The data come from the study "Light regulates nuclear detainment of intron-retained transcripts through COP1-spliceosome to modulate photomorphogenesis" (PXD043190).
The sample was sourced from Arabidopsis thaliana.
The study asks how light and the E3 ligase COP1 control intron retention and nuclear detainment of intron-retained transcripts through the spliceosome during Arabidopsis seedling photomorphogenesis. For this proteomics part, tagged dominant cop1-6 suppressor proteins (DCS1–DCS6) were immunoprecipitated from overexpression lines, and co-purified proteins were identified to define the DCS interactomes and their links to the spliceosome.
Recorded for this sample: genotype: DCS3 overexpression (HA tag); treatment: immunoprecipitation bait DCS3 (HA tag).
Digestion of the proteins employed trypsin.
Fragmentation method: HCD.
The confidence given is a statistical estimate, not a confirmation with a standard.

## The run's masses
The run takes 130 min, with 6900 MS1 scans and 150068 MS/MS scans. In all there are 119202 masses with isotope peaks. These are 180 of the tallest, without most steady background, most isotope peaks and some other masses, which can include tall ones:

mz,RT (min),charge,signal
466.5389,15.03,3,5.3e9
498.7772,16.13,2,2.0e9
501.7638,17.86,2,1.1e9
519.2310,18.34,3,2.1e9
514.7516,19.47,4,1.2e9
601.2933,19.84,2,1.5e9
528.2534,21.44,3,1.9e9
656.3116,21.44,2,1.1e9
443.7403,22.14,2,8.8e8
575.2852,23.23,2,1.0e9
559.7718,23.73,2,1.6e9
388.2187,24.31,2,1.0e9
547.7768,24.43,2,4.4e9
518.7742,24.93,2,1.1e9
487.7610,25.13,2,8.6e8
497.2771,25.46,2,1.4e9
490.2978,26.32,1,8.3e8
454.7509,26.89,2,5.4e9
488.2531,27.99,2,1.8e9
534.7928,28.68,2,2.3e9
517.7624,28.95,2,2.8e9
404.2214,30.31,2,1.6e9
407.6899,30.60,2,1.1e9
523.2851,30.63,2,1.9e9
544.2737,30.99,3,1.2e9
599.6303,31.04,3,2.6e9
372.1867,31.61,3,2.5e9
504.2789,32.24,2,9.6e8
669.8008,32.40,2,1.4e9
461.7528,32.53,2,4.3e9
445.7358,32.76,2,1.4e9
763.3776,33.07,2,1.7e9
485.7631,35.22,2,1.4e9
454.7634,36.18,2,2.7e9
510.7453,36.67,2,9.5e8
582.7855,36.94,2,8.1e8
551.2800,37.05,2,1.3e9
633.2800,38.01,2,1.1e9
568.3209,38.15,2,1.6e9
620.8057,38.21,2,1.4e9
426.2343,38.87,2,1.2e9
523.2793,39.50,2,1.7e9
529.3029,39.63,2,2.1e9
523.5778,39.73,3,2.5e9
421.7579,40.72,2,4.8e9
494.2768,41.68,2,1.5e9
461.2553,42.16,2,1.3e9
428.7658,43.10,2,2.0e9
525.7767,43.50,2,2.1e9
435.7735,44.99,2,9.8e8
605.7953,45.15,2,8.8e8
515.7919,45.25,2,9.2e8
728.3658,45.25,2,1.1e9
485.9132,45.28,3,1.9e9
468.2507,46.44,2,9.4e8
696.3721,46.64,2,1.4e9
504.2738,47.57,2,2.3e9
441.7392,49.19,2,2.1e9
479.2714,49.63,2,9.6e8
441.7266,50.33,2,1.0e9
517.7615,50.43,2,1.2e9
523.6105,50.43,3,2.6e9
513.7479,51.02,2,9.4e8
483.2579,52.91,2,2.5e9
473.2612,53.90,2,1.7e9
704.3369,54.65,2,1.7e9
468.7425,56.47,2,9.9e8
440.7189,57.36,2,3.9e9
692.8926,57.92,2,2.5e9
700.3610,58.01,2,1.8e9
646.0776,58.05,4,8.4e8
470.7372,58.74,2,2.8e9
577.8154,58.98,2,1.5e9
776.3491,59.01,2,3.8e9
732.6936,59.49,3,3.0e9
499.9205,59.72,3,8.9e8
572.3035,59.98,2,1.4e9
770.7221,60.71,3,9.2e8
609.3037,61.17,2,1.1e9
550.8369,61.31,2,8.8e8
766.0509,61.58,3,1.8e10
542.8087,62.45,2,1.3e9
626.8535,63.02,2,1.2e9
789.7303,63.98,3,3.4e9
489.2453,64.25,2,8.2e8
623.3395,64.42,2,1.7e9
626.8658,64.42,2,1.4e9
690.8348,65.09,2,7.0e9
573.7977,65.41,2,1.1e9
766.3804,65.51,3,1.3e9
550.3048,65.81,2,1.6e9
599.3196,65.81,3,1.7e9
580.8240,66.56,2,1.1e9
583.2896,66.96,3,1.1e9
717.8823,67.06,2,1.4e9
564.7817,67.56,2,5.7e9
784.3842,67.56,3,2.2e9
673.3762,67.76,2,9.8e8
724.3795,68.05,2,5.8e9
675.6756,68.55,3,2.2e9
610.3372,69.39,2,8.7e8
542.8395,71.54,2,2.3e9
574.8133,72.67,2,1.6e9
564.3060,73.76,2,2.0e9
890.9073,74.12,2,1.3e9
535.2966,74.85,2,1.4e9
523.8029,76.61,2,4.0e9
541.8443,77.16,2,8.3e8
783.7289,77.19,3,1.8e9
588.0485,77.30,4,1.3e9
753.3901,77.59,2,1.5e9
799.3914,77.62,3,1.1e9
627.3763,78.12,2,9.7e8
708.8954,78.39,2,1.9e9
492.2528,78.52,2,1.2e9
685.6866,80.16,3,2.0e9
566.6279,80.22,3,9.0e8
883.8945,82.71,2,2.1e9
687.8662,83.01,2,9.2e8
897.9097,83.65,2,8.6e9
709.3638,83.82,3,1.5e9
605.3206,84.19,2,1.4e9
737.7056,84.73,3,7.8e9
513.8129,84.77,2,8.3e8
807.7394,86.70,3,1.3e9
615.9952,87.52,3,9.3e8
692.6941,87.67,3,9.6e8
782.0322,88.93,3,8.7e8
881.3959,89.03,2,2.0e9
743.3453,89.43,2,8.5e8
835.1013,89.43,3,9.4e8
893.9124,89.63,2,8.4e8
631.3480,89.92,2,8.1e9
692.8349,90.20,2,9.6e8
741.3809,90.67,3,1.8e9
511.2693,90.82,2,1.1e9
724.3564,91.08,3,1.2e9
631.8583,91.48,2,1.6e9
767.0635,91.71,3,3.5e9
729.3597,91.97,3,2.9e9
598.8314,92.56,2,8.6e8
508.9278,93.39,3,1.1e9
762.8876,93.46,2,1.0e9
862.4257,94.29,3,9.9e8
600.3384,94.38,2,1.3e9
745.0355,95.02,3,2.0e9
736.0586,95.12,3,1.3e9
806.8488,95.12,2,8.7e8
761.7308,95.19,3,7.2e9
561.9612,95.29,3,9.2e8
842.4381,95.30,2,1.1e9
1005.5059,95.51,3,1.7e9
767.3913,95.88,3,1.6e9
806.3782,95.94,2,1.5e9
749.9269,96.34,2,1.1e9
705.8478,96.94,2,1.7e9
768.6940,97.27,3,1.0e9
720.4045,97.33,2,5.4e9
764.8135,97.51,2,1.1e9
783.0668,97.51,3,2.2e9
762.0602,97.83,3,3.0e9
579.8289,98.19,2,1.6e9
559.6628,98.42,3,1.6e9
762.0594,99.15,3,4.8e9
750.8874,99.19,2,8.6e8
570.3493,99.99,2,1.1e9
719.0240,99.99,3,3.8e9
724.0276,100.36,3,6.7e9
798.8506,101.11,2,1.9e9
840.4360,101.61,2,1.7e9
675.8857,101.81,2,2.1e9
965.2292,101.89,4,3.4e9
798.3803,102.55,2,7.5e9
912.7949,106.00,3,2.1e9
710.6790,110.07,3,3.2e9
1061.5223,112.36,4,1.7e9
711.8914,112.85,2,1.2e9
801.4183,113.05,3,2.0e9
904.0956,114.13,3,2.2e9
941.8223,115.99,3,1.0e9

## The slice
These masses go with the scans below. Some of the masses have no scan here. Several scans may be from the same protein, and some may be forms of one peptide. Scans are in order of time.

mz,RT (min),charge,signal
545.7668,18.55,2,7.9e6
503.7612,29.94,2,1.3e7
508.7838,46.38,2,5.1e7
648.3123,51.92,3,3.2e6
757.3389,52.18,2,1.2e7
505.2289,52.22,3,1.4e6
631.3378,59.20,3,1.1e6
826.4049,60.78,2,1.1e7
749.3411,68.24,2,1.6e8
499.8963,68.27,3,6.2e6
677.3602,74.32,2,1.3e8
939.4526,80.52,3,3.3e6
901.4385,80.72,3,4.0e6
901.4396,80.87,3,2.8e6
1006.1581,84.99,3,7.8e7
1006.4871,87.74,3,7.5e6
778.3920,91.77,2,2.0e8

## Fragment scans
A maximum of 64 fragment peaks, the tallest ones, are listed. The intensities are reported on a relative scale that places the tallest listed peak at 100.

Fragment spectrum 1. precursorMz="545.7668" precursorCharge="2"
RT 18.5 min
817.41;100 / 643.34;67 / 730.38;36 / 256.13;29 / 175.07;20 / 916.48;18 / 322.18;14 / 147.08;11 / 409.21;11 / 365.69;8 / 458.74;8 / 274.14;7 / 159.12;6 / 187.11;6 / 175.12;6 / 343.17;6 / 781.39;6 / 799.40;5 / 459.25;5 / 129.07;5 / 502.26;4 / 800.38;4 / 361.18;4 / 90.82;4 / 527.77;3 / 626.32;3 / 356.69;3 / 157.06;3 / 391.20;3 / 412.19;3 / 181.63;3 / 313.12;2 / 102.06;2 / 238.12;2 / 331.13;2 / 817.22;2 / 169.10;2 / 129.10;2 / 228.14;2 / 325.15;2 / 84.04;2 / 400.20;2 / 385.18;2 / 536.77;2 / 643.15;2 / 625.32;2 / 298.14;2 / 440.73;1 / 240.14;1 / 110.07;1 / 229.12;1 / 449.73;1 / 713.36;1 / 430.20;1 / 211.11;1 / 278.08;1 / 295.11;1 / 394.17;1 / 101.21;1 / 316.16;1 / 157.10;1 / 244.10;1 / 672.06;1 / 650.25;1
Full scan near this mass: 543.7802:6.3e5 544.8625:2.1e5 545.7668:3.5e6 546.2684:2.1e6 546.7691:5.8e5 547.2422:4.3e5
Matched peaks: imm. H = 110.07, a2 = 147.08, b2-H2O = 157.06, internal-SV-CO = 159.12, internal-SV-H2O = 169.10, b2 = 175.07, y1 = 175.12, internal-SV = 187.11, b3-H2O = 256.13, b3 = 274.14, y5²⁺ = 322.18, b4-H2O = 343.17, y6-H2O²⁺ = 356.69, b4 = 361.18, y6²⁺ = 365.69, y7-H2O²⁺ = 400.20, y7²⁺ = 409.21, b5-H2O = 430.20, y8-H2O²⁺ = 449.73, y8²⁺ = 458.74, y3 = 459.25, y9²⁺ = 502.26, precursor-H2O²⁺ = 536.77, y5-NH3 = 626.32, y5 = 643.34, y6 = 730.38, y7-H2O = 799.40, y7-NH3 = 800.38, y7 = 817.41, y8 = 916.48
Putative peptide: SSVSSPSHFR, 99%

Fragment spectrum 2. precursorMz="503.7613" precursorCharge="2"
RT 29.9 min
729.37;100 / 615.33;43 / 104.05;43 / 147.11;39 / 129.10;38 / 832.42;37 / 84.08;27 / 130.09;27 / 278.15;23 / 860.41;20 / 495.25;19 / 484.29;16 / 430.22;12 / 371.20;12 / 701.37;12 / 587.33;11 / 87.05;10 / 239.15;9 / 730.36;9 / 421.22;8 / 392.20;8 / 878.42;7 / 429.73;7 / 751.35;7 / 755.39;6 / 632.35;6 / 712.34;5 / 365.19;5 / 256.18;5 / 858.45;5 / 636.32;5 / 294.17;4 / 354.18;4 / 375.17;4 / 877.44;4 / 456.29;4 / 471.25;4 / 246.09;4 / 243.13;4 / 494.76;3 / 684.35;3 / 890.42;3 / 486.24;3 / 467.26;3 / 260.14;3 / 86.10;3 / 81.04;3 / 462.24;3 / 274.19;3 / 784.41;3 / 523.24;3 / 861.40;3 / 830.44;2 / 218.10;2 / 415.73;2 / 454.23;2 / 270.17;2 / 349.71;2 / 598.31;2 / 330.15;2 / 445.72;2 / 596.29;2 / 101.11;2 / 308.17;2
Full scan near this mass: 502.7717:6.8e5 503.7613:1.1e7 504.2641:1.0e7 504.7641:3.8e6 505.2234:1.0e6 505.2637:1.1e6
Matched peaks: imm. K-NH3 = 84.08, imm. L/I = 86.10, imm. N = 87.05, imm. K = 101.11, imm. M = 104.05, y1-H2O = 129.10, y1-NH3 = 130.09, y1 = 147.11, internal-MN-CO = 218.10, b2-NH3 = 239.15, internal-MN = 246.09, b2 = 256.18, y2-H2O = 260.14, y2 = 278.15, b5²⁺ = 308.17, b3-NH3 = 354.18, b6²⁺ = 365.19, b3 = 371.20, y3-NH3 = 375.17, y3 = 392.20, y7-NH3²⁺ = 445.72, y7²⁺ = 454.23, a4 = 456.29, b4-NH3 = 467.26, b4 = 484.29, precursor-H2O²⁺ = 494.76, precursor-NH3²⁺ = 495.25, y4 = 523.24, a5 = 587.33, b5 = 615.33, y5 = 636.32, a6 = 701.37, b6-NH3 = 712.34, b6 = 729.37, y6 = 751.35, a7 = 832.42, b7 = 860.41, y7-NH3 = 890.42
Putative peptide: VRDLMNMK, 99%

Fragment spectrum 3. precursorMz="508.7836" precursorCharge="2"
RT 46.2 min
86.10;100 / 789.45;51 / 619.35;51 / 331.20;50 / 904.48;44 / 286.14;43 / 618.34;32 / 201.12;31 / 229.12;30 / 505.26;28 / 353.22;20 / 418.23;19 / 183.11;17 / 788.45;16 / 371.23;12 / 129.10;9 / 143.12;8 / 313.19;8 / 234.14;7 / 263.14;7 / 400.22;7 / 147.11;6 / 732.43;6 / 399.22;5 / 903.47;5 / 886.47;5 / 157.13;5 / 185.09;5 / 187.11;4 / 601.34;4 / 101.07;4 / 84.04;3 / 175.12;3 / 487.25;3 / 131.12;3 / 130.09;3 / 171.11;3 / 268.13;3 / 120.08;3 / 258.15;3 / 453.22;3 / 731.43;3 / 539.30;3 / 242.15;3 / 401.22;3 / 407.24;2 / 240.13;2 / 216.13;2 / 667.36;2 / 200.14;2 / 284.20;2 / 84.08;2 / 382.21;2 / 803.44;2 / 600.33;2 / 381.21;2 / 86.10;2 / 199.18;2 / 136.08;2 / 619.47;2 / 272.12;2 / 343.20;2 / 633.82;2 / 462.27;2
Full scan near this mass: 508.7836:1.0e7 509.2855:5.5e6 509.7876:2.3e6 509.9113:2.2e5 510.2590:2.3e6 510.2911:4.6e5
Matched peaks: imm. K-NH3 = 84.08, imm. L/I = 86.10, y1-H2O = 129.10, y1-NH3 = 130.09, internal-GL-CO = 143.12, y1 = 147.11, internal-GL = 171.11, internal-SP = 185.09, a2 = 201.12, y2-H2O = 216.13, b2 = 229.12, y2 = 234.14, a3 = 258.15, b3-H2O = 268.13, internal-SSP = 272.12, internal-GLL = 284.20, b3 = 286.14, y3-H2O = 313.19, y3 = 331.20, a4 = 371.23, b4-H2O = 381.21, b4 = 399.22, y4-H2O = 400.22, y4 = 418.23, y5-H2O = 487.25, y5 = 505.26, y6-H2O = 600.33, y6 = 618.34, y7 = 731.43, y8 = 788.45, y9 = 903.47
Putative peptide: LDGLLSSPSK, 99%

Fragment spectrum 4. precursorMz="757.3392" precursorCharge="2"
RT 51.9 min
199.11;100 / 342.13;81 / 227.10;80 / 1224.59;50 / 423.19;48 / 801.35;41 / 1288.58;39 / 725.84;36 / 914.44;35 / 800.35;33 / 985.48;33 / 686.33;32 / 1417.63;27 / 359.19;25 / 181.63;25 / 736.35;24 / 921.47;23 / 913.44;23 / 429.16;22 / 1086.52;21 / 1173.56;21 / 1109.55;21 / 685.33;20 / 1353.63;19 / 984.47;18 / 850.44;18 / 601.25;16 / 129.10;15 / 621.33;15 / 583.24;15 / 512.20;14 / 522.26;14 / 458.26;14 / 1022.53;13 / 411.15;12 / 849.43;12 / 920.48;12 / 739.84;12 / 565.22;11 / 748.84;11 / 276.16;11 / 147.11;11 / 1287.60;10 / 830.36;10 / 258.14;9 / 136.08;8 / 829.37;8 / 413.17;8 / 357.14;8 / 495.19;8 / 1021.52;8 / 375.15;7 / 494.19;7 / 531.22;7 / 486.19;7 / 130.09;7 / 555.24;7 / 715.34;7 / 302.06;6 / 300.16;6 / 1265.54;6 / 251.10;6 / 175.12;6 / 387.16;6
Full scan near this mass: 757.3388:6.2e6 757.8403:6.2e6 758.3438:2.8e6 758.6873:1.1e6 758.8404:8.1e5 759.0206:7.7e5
Matched peaks: y1-H2O = 129.10, y1-NH3 = 130.09, imm. Y = 136.08, y1 = 147.11, a2 = 199.11, b2 = 227.10, y2-H2O = 258.14, y2 = 276.16, internal-AID = 300.16, b3 = 342.13, y3-CH4SO = 359.19, internal-DSTA = 375.15, b4-H2O = 411.15, y3 = 423.19, b4 = 429.16, y4-CH4SO = 458.26, b5-H2O = 512.20, y4 = 522.26, b6-H2O = 583.24, b6 = 601.25, y5-CH4SO = 621.33, y5 = 685.33, y6-CH4SO = 736.35, precursor-NH3²⁺ = 748.84, y6 = 800.35, b8 = 829.37, y7-CH4SO = 849.43, y7 = 913.44, y8-CH4SO = 920.48, y8 = 984.47, y9-CH4SO = 1021.52, y11 = 1287.60
Putative peptide: PEDSTAIDYVM(ox)EK, 99%

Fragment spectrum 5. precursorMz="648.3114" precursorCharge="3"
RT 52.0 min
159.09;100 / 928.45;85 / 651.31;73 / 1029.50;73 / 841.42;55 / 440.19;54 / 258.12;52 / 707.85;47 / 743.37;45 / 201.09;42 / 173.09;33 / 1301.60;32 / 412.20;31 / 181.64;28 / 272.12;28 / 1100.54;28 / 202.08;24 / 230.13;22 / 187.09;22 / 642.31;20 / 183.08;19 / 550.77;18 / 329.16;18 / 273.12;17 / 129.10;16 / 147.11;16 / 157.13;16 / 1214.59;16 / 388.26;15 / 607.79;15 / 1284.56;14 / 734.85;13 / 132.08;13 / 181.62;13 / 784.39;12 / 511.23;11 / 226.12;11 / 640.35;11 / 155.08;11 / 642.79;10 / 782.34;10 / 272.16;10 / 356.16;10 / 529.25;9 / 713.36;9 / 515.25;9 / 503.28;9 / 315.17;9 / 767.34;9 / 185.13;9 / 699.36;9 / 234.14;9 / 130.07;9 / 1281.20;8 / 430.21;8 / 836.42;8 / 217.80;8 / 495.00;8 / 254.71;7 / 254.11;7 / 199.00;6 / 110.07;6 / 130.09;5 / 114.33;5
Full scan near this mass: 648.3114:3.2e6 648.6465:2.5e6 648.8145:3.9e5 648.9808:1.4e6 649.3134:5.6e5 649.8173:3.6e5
Matched peaks: imm. H = 110.07, y1-H2O = 129.10, y1-NH3 = 130.09, y1 = 147.11, internal-AI-CO = 157.13, imm. W = 159.09, a2 = 173.09, b2-H2O = 183.08, internal-AI = 185.13, b2 = 201.09, internal-SN = 202.08, internal-AW-CO = 230.13, b3-H2O = 254.11, internal-AW = 258.12, b3 = 272.12, internal-SNA = 273.12, internal-ISN = 315.17, y3 = 388.26, y8-H2O²⁺ = 412.20, b4-H2O = 440.19, y4 = 503.28, b5-H2O = 511.23, y10²⁺ = 515.25, b5 = 529.25, y11²⁺ = 550.77, y12²⁺ = 607.79, y5 = 640.35, precursor-H2O³⁺ = 642.31, y13-NH3²⁺ = 642.79, y13²⁺ = 651.31, y14²⁺ = 707.85, y15-NH3²⁺ = 734.85, y15²⁺ = 743.37, y7 = 784.39, y16²⁺ = 836.42, y8 = 841.42, y9 = 928.45, y10 = 1029.50, y11 = 1100.54, y12 = 1214.59, y13-NH3 = 1284.56, y13 = 1301.60
Putative peptide: EAAWAISNATSGGSHDQIK, 99%

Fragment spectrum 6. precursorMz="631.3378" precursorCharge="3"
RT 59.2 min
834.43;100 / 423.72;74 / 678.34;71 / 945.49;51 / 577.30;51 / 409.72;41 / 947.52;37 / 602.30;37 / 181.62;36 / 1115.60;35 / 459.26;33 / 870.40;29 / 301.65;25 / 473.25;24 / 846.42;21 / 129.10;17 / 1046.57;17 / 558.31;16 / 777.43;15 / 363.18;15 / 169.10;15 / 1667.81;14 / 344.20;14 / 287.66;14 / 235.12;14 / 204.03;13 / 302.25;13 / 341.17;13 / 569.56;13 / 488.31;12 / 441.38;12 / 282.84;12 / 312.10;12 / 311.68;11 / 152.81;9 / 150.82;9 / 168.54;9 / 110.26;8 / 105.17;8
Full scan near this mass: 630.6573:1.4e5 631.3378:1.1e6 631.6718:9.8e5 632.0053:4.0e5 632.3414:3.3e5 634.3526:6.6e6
Matched peaks: y1-H2O = 129.10, b2 = 169.10, internal-PH = 235.12, b6²⁺ = 301.65, b7-H2O²⁺ = 341.17, y4-H2O = 344.20, internal-PHQ = 363.18, b8²⁺ = 423.72, b9²⁺ = 473.25, b11²⁺ = 558.31, y7 = 577.30, b6 = 602.30, y8 = 678.34, y10 = 834.43, b8 = 846.42, b9 = 945.49, y11 = 947.52, y12 = 1046.57, b11 = 1115.60
Putative peptide: PAAPHQPFVIGVTGGTASGK, 90%

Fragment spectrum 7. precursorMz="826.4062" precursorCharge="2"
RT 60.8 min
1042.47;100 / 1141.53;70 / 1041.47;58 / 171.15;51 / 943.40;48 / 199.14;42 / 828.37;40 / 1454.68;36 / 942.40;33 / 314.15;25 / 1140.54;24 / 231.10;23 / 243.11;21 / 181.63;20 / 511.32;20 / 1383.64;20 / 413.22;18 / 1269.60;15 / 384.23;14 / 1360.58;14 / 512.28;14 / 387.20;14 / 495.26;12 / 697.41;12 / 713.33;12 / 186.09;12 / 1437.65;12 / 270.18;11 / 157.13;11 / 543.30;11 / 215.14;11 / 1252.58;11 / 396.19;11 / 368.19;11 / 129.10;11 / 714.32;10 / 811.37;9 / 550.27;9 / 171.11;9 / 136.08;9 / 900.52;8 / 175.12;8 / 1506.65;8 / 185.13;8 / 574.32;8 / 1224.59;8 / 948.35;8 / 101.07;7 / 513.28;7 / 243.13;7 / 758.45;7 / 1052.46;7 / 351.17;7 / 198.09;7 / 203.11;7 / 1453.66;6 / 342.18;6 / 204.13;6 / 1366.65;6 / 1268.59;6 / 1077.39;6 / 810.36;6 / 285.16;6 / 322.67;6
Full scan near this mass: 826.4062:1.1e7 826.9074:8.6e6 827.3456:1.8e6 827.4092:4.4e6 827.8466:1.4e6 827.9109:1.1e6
Matched peaks: imm. Q = 101.07, imm. Y = 136.08, a2 = 171.15, b2 = 199.14, y2 = 231.10, b3 = 270.18, internal-VAN = 285.16, internal-ANQ = 314.15, internal-NQV = 342.18, b4 = 384.23, y3 = 387.20, internal-VANQ = 413.22, b5-NH3 = 495.26, b5 = 512.28, y4 = 550.27, y5 = 713.33, y6-NH3 = 810.36, y7 = 942.40, y8 = 1041.47, y9 = 1140.54, y10 = 1268.59, y12 = 1453.66
Putative peptide: VVANQVVDNYYRPD, 99%

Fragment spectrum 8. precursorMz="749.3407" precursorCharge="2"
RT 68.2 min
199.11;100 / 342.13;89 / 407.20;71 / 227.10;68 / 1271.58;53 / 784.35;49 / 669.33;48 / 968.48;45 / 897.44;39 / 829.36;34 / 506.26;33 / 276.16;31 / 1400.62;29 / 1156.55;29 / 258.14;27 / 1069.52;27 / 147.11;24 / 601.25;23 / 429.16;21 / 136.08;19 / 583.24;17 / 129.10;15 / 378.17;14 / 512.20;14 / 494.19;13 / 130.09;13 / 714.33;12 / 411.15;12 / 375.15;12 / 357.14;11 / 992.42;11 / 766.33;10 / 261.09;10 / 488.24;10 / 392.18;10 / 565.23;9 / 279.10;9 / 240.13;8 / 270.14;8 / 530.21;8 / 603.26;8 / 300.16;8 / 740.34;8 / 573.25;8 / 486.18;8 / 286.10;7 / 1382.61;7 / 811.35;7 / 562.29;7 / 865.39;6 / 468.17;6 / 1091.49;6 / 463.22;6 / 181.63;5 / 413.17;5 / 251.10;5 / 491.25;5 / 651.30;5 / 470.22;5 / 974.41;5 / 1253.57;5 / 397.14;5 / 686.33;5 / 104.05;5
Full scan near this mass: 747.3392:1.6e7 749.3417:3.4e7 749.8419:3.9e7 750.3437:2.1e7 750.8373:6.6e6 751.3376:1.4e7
Against scan 4, this peptide measures about 16.00 Da lighter. Recurring here: that scan's b2, b3, b4, b6, b8, y1 and y2. Shifted by that mass: that scan's y3 to 407.20, y4 to 506.26, y5 to 669.33, y6 to 784.35, y7 to 897.44.
Matched peaks: imm. M = 104.05, y1-H2O = 129.10, y1-NH3 = 130.09, imm. Y = 136.08, y1 = 147.11, a2 = 199.11, b2 = 227.10, internal-DY-CO = 251.10, y2-H2O = 258.14, internal-ME = 261.09, y2 = 276.16, internal-DY = 279.10, internal-AID = 300.16, b3 = 342.13, internal-DSTA = 375.15, internal-DYV = 378.17, internal-IDY = 392.18, y3 = 407.20, b4-H2O = 411.15, b4 = 429.16, internal-AIDY = 463.22, internal-IDYV = 491.25, y4 = 506.26, b5-H2O = 512.20, b5 = 530.21, a6 = 573.25, b6-H2O = 583.24, b6 = 601.25, y5 = 669.33, a7 = 686.33, b7 = 714.33, precursor-H2O²⁺ = 740.34, y6 = 784.35, b8-H2O = 811.35, b8 = 829.36, y7 = 897.44, y8 = 968.48, b9-H2O = 974.41, b9 = 992.42, y9 = 1069.52, b10 = 1091.49, y10 = 1156.55, y11-H2O = 1253.57, y11 = 1271.58, y12-H2O = 1382.61, y12 = 1400.62
Putative peptide: PEDSTAIDYVMEK, 99%

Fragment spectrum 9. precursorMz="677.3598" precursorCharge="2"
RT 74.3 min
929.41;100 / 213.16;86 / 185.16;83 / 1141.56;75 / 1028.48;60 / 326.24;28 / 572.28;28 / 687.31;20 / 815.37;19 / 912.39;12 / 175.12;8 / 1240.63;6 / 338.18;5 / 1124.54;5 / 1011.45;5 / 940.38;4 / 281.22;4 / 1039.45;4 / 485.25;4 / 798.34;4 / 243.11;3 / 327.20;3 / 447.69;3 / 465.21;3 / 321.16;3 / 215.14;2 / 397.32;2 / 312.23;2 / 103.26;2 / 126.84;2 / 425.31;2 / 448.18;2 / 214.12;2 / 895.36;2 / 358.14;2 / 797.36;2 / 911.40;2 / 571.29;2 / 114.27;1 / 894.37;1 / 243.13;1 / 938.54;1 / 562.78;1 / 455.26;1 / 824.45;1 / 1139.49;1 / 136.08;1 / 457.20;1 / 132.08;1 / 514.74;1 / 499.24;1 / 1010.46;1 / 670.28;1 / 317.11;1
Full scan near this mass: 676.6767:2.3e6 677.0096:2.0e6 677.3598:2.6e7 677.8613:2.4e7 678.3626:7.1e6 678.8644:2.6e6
Matched peaks: imm. Y = 136.08, y1 = 175.12, a2 = 185.16, b2 = 213.16, internal-VN = 214.12, internal-NQ = 243.11, internal-VLV = 312.23, y2-NH3 = 321.16, b3 = 326.24, internal-LVN = 327.20, y2 = 338.18, internal-NQD = 358.14, a4 = 397.32, b4 = 425.31, internal-LVNQ = 455.26, internal-VNQD = 457.20, y7²⁺ = 465.21, y3 = 485.25, y8²⁺ = 514.74, y9-NH3²⁺ = 562.78, y9²⁺ = 571.29, y4 = 572.28, y5-NH3 = 670.28, y5 = 687.31, y6-H2O = 797.36, y6-NH3 = 798.34, y6 = 815.37, y7-H2O = 911.40, y7-NH3 = 912.39, y7 = 929.41, y8-H2O = 1010.46, y8-NH3 = 1011.45, y8 = 1028.48, y9-NH3 = 1124.54, y9 = 1141.56, y10 = 1240.63
Putative peptide: IVLVNQDSFYR, 99%

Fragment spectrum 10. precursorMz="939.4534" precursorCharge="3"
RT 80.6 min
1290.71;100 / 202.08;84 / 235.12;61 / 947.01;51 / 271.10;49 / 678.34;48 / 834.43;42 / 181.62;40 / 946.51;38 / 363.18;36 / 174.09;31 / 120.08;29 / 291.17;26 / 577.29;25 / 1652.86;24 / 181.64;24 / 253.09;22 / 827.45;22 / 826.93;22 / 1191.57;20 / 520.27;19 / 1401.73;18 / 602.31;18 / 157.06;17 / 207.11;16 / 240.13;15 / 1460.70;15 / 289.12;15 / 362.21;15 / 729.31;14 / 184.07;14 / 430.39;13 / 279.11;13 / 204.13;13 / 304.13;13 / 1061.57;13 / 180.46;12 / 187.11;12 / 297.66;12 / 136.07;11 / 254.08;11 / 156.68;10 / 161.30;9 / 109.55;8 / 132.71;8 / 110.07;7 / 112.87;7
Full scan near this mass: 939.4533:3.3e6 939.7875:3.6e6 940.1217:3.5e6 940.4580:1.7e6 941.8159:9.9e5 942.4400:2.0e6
Compared with scan 6, the neutral mass is about 924.35 Da heavier. Recurring here: scan 6's y7, y8 and y10.
Matched peaks: imm. H = 110.07, imm. F = 120.08, a2 = 174.09, b2-H2O = 184.07, y2-NH3 = 187.11, b2 = 202.08, y2 = 204.13, internal-PH = 235.12, internal-PAA = 240.13, b3-H2O = 271.10, b3 = 289.12, y3 = 291.17, y4 = 362.21, internal-PHQ = 363.18, y6 = 520.27, y7 = 577.29, y8 = 678.34, y17²⁺ = 826.93, y10 = 834.43, y20²⁺ = 946.51, y20²⁺ iso1 = 947.01, y14 = 1290.71, y15-NH3 = 1401.73, y17 = 1652.86
Putative peptide: NSSFSATDDPAAPHQPFVIGVTGGTASGK, 90%

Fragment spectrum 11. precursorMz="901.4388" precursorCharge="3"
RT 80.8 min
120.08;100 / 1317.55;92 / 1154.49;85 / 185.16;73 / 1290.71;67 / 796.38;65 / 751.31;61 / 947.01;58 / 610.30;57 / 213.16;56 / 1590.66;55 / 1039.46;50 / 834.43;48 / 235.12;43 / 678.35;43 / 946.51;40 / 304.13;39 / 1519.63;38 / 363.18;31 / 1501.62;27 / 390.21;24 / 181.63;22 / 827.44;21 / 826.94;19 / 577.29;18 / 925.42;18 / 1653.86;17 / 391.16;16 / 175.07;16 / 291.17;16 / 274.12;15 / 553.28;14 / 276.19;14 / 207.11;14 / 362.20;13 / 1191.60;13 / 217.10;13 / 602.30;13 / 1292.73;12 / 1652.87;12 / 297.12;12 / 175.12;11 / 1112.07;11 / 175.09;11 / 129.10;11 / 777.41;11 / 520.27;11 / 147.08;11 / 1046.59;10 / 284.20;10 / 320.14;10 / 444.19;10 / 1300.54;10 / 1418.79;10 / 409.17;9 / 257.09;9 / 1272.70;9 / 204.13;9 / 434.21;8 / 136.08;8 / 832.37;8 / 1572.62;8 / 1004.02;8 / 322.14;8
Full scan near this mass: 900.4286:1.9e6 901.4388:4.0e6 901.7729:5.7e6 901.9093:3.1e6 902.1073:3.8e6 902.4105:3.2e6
Compared with scan 10, the neutral mass is about 114.04 Da lighter. The peaks in common include scan 10's y6, y7, y8, y10, y14, y17, y17²⁺ and y20²⁺. Moved by the same mass: that scan's b3 to 175.07 (b2 here).
Matched peaks: imm. F = 120.08, y1-H2O = 129.10, a2 = 147.08, b2 = 175.07, y2 = 204.13, y3 = 291.17, b3-H2O = 304.13, b3 = 322.14, y4 = 362.20, internal-PHQ = 363.18, b4-H2O = 391.16, b4 = 409.17, y6 = 520.27, y7 = 577.29, internal-PAAPHQ = 602.30, y8 = 678.35, y9 = 777.41, y17²⁺ = 826.94, y17²⁺ iso1 = 827.44, y10 = 834.43, y20²⁺ = 946.51, y20²⁺ iso1 = 947.01, y21²⁺ = 1004.02, y12 = 1046.59, y23²⁺ = 1112.07, y14-H2O = 1272.70, y14 = 1290.71, y15 = 1418.79, y17 = 1652.87, y17 iso1 = 1653.86
Putative peptide: SSFSATDDPAAPHQPFVIGVTGGTASGK, 99%

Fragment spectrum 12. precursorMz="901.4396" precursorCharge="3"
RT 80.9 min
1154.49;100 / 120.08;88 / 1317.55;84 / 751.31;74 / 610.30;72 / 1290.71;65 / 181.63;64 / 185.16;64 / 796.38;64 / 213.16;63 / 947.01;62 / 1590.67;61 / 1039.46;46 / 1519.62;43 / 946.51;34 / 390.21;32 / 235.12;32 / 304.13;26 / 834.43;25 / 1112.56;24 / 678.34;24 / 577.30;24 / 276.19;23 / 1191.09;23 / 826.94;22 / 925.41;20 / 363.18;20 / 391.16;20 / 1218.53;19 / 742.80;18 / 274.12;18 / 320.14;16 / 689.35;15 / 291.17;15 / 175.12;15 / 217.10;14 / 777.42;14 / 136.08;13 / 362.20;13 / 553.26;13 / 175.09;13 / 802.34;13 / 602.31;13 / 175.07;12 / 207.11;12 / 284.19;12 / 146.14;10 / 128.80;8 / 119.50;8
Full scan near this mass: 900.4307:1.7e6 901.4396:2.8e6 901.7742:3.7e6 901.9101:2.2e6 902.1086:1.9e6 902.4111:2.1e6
Same precursor as scan 11 and at about the same time. Shared peaks include that scan's y4, y7, y8, y9, y10, y14, y17²⁺ and y20²⁺.
Matched peaks: imm. F = 120.08, b2 = 175.07, y3 = 291.17, b3-H2O = 304.13, y4 = 362.20, internal-PHQ = 363.18, b4-H2O = 391.16, y7 = 577.30, internal-PAAPHQ = 602.31, y8 = 678.34, y9 = 777.42, y17²⁺ = 826.94, y10 = 834.43, y20²⁺ = 946.51, y20²⁺ iso1 = 947.01, y25²⁺ = 1191.09, y14 = 1290.71
Putative peptide: SSFSATDDPAAPHQPFVIGVTGGTASGK, 90%

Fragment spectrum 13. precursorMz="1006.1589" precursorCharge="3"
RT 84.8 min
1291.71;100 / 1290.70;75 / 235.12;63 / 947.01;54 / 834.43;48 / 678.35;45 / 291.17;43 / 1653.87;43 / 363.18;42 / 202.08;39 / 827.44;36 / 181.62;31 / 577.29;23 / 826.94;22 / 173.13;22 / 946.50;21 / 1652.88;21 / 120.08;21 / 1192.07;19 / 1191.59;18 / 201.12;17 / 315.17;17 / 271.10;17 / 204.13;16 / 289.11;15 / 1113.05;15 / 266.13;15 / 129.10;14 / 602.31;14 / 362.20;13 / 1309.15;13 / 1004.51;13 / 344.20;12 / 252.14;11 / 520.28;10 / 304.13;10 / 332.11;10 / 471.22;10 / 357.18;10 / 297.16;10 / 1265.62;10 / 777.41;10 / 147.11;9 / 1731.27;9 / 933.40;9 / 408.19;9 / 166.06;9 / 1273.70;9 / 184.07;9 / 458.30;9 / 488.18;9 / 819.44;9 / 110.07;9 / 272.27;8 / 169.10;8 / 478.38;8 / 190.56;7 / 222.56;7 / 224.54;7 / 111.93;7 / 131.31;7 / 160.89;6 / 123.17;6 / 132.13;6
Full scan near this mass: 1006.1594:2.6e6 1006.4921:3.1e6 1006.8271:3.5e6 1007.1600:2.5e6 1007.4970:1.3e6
Against scan 10, this peptide measures about 200.12 Da heavier. The peaks in common include that scan's y6, y7, y8, y10, y14, y17, y17²⁺ and y20²⁺.
Matched peaks: imm. H = 110.07, imm. F = 120.08, y1-H2O = 129.10, y1 = 147.11, a2 = 173.13, b2 = 201.12, y2 = 204.13, internal-SNS-H2O = 271.10, internal-SNS = 289.11, y3 = 291.17, b3-H2O = 297.16, b3 = 315.17, internal-TDD = 332.11, y4-H2O = 344.20, y4 = 362.20, internal-PHQ = 363.18, b5-H2O = 471.22, y6 = 520.28, y7 = 577.29, y8 = 678.35, y9 = 777.41, y17²⁺ = 826.94, y17²⁺ iso1 = 827.44, y10 = 834.43, y20²⁺ = 946.50, y14 = 1290.70, y14 iso1 = 1291.71, y17 = 1652.88
Putative peptide: LSNSSFSATDDPAAPHQPFVIGVTGGTASGK, 90%

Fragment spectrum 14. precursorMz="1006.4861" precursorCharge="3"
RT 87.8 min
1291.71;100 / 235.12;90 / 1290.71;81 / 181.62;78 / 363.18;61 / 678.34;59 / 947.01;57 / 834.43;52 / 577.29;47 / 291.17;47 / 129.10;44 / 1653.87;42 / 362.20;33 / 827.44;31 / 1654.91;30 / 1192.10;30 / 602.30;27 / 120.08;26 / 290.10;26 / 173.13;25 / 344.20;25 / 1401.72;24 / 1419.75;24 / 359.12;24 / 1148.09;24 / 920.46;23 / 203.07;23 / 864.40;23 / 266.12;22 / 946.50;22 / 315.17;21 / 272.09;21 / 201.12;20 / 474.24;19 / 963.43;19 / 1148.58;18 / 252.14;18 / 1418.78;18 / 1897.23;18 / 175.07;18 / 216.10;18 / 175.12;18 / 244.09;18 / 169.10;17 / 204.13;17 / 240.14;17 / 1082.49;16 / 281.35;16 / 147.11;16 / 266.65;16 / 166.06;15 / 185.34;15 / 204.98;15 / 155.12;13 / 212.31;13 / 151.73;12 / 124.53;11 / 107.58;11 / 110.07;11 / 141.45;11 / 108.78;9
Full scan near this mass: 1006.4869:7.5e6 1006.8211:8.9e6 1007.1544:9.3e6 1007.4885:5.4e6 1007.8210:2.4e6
Against scan 13, this peptide measures about 0.98 Da heavier. Shared peaks include that scan's y1, y2, y3, y4, y7, y8, y10 and y14. Shifted by that mass, divided by the ion's charge: that scan's y17 to 1653.87, y17²⁺ to 827.44.
Matched peaks: imm. H = 110.07, imm. F = 120.08, y1-H2O = 129.10, y1 = 147.11, a2 = 173.13, b2 = 201.12, y2 = 204.13, internal-TGG = 216.10, internal-PAA = 240.14, y3 = 291.17, b3 = 315.17, y4-H2O = 344.20, y4 = 362.20, y7 = 577.29, y8 = 678.34, y17²⁺ = 827.44, y10 = 834.43, y20²⁺ = 947.01, y24²⁺ = 1148.09, y14 = 1290.71, y14 iso1 = 1291.71, y15-H2O = 1401.72, y15 = 1419.75, y17 = 1653.87
Putative peptide: LSNSSFSATDDPAAPHQ(deam)PFVIGVTGGTASGK, 85%

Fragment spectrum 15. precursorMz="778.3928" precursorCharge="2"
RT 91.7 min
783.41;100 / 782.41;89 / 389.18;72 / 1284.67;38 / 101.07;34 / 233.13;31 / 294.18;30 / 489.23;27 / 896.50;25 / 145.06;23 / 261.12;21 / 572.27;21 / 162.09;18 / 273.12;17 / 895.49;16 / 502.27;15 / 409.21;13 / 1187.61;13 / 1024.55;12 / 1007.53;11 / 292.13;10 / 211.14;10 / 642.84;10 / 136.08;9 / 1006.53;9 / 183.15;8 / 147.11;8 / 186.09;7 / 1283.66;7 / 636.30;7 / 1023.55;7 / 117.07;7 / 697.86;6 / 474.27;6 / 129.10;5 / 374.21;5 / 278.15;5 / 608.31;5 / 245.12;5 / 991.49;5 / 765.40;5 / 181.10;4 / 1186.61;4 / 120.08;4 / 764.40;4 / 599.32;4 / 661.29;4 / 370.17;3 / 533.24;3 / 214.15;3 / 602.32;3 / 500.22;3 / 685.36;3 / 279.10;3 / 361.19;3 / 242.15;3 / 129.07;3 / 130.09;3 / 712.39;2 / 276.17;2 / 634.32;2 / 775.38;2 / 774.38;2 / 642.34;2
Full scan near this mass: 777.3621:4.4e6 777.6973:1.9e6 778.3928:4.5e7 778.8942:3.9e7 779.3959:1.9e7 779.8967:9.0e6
Matched peaks: imm. Q = 101.07, a2 = 117.07, imm. F = 120.08, y1-H2O = 129.10, y1-NH3 = 130.09, imm. Y = 136.08, b2 = 145.06, y1 = 147.11, a3 = 245.12, b3 = 273.12, y2-H2O = 276.17, y2 = 294.18, b4 = 370.17, internal-PIY = 374.21, internal-QPY = 389.18, y3 = 409.21, internal-PIYD = 489.23, internal-PYQI = 502.27, b5 = 533.24, y4 = 572.27, internal-PYQIP = 599.32, internal-PIYDF = 636.30, y10²⁺ = 642.34, b6 = 661.29, y5 = 685.36, y6-H2O = 764.40, b7 = 774.38, y6 = 782.41, y7 = 895.49, y8-NH3 = 1006.53, y8-NH3 iso1 = 1007.53, y8 = 1023.55, y9 = 1186.61, y10 = 1283.66
Putative peptide: SGQPYQIPIYDFK, 99%

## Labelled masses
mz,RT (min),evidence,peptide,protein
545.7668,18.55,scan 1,SSVSSPSHFR,UKL2
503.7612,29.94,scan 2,VRDLMNMK,UKL2 (or a close relative)
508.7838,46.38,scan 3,LDGLLSSPSK,UKL2
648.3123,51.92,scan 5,EAAWAISNATSGGSHDQIK,IMPA1
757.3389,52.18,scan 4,PEDSTAIDYVM(ox)EK,UKL2
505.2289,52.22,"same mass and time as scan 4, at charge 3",PEDSTAIDYVM(ox)EK,UKL2
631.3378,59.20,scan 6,PAAPHQPFVIGVTGGTASGK,UKL2
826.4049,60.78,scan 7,VVANQVVDNYYRPD,RPL28C
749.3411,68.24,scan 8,PEDSTAIDYVMEK,UKL2
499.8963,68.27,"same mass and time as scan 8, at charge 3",PEDSTAIDYVMEK,UKL2
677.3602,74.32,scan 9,IVLVNQDSFYR,UKL2
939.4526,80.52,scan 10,NSSFSATDDPAAPHQPFVIGVTGGTASGK,UKL2
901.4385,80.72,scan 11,SSFSATDDPAAPHQPFVIGVTGGTASGK,UKL2
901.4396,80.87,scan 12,SSFSATDDPAAPHQPFVIGVTGGTASGK,UKL2
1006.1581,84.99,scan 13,LSNSSFSATDDPAAPHQPFVIGVTGGTASGK,UKL2
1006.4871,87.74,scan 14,LSNSSFSATDDPAAPHQ(deam)PFVIGVTGGTASGK,UKL2
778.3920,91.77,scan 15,SGQPYQIPIYDFK,UKL2

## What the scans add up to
- Scans 1, 2, 3, 4, 6, 8, 9, 10, 11, 12, 13, 14 and 15: 10 peptides of Uridine/cytidine kinase UKL1, chloroplastic (UKL2, Q9LK34). These scans cover residues 2-14, 25-75, 91-101, 136-148 and 179-186 of its 483 residues. 1 of the peptides could also come from a close relative.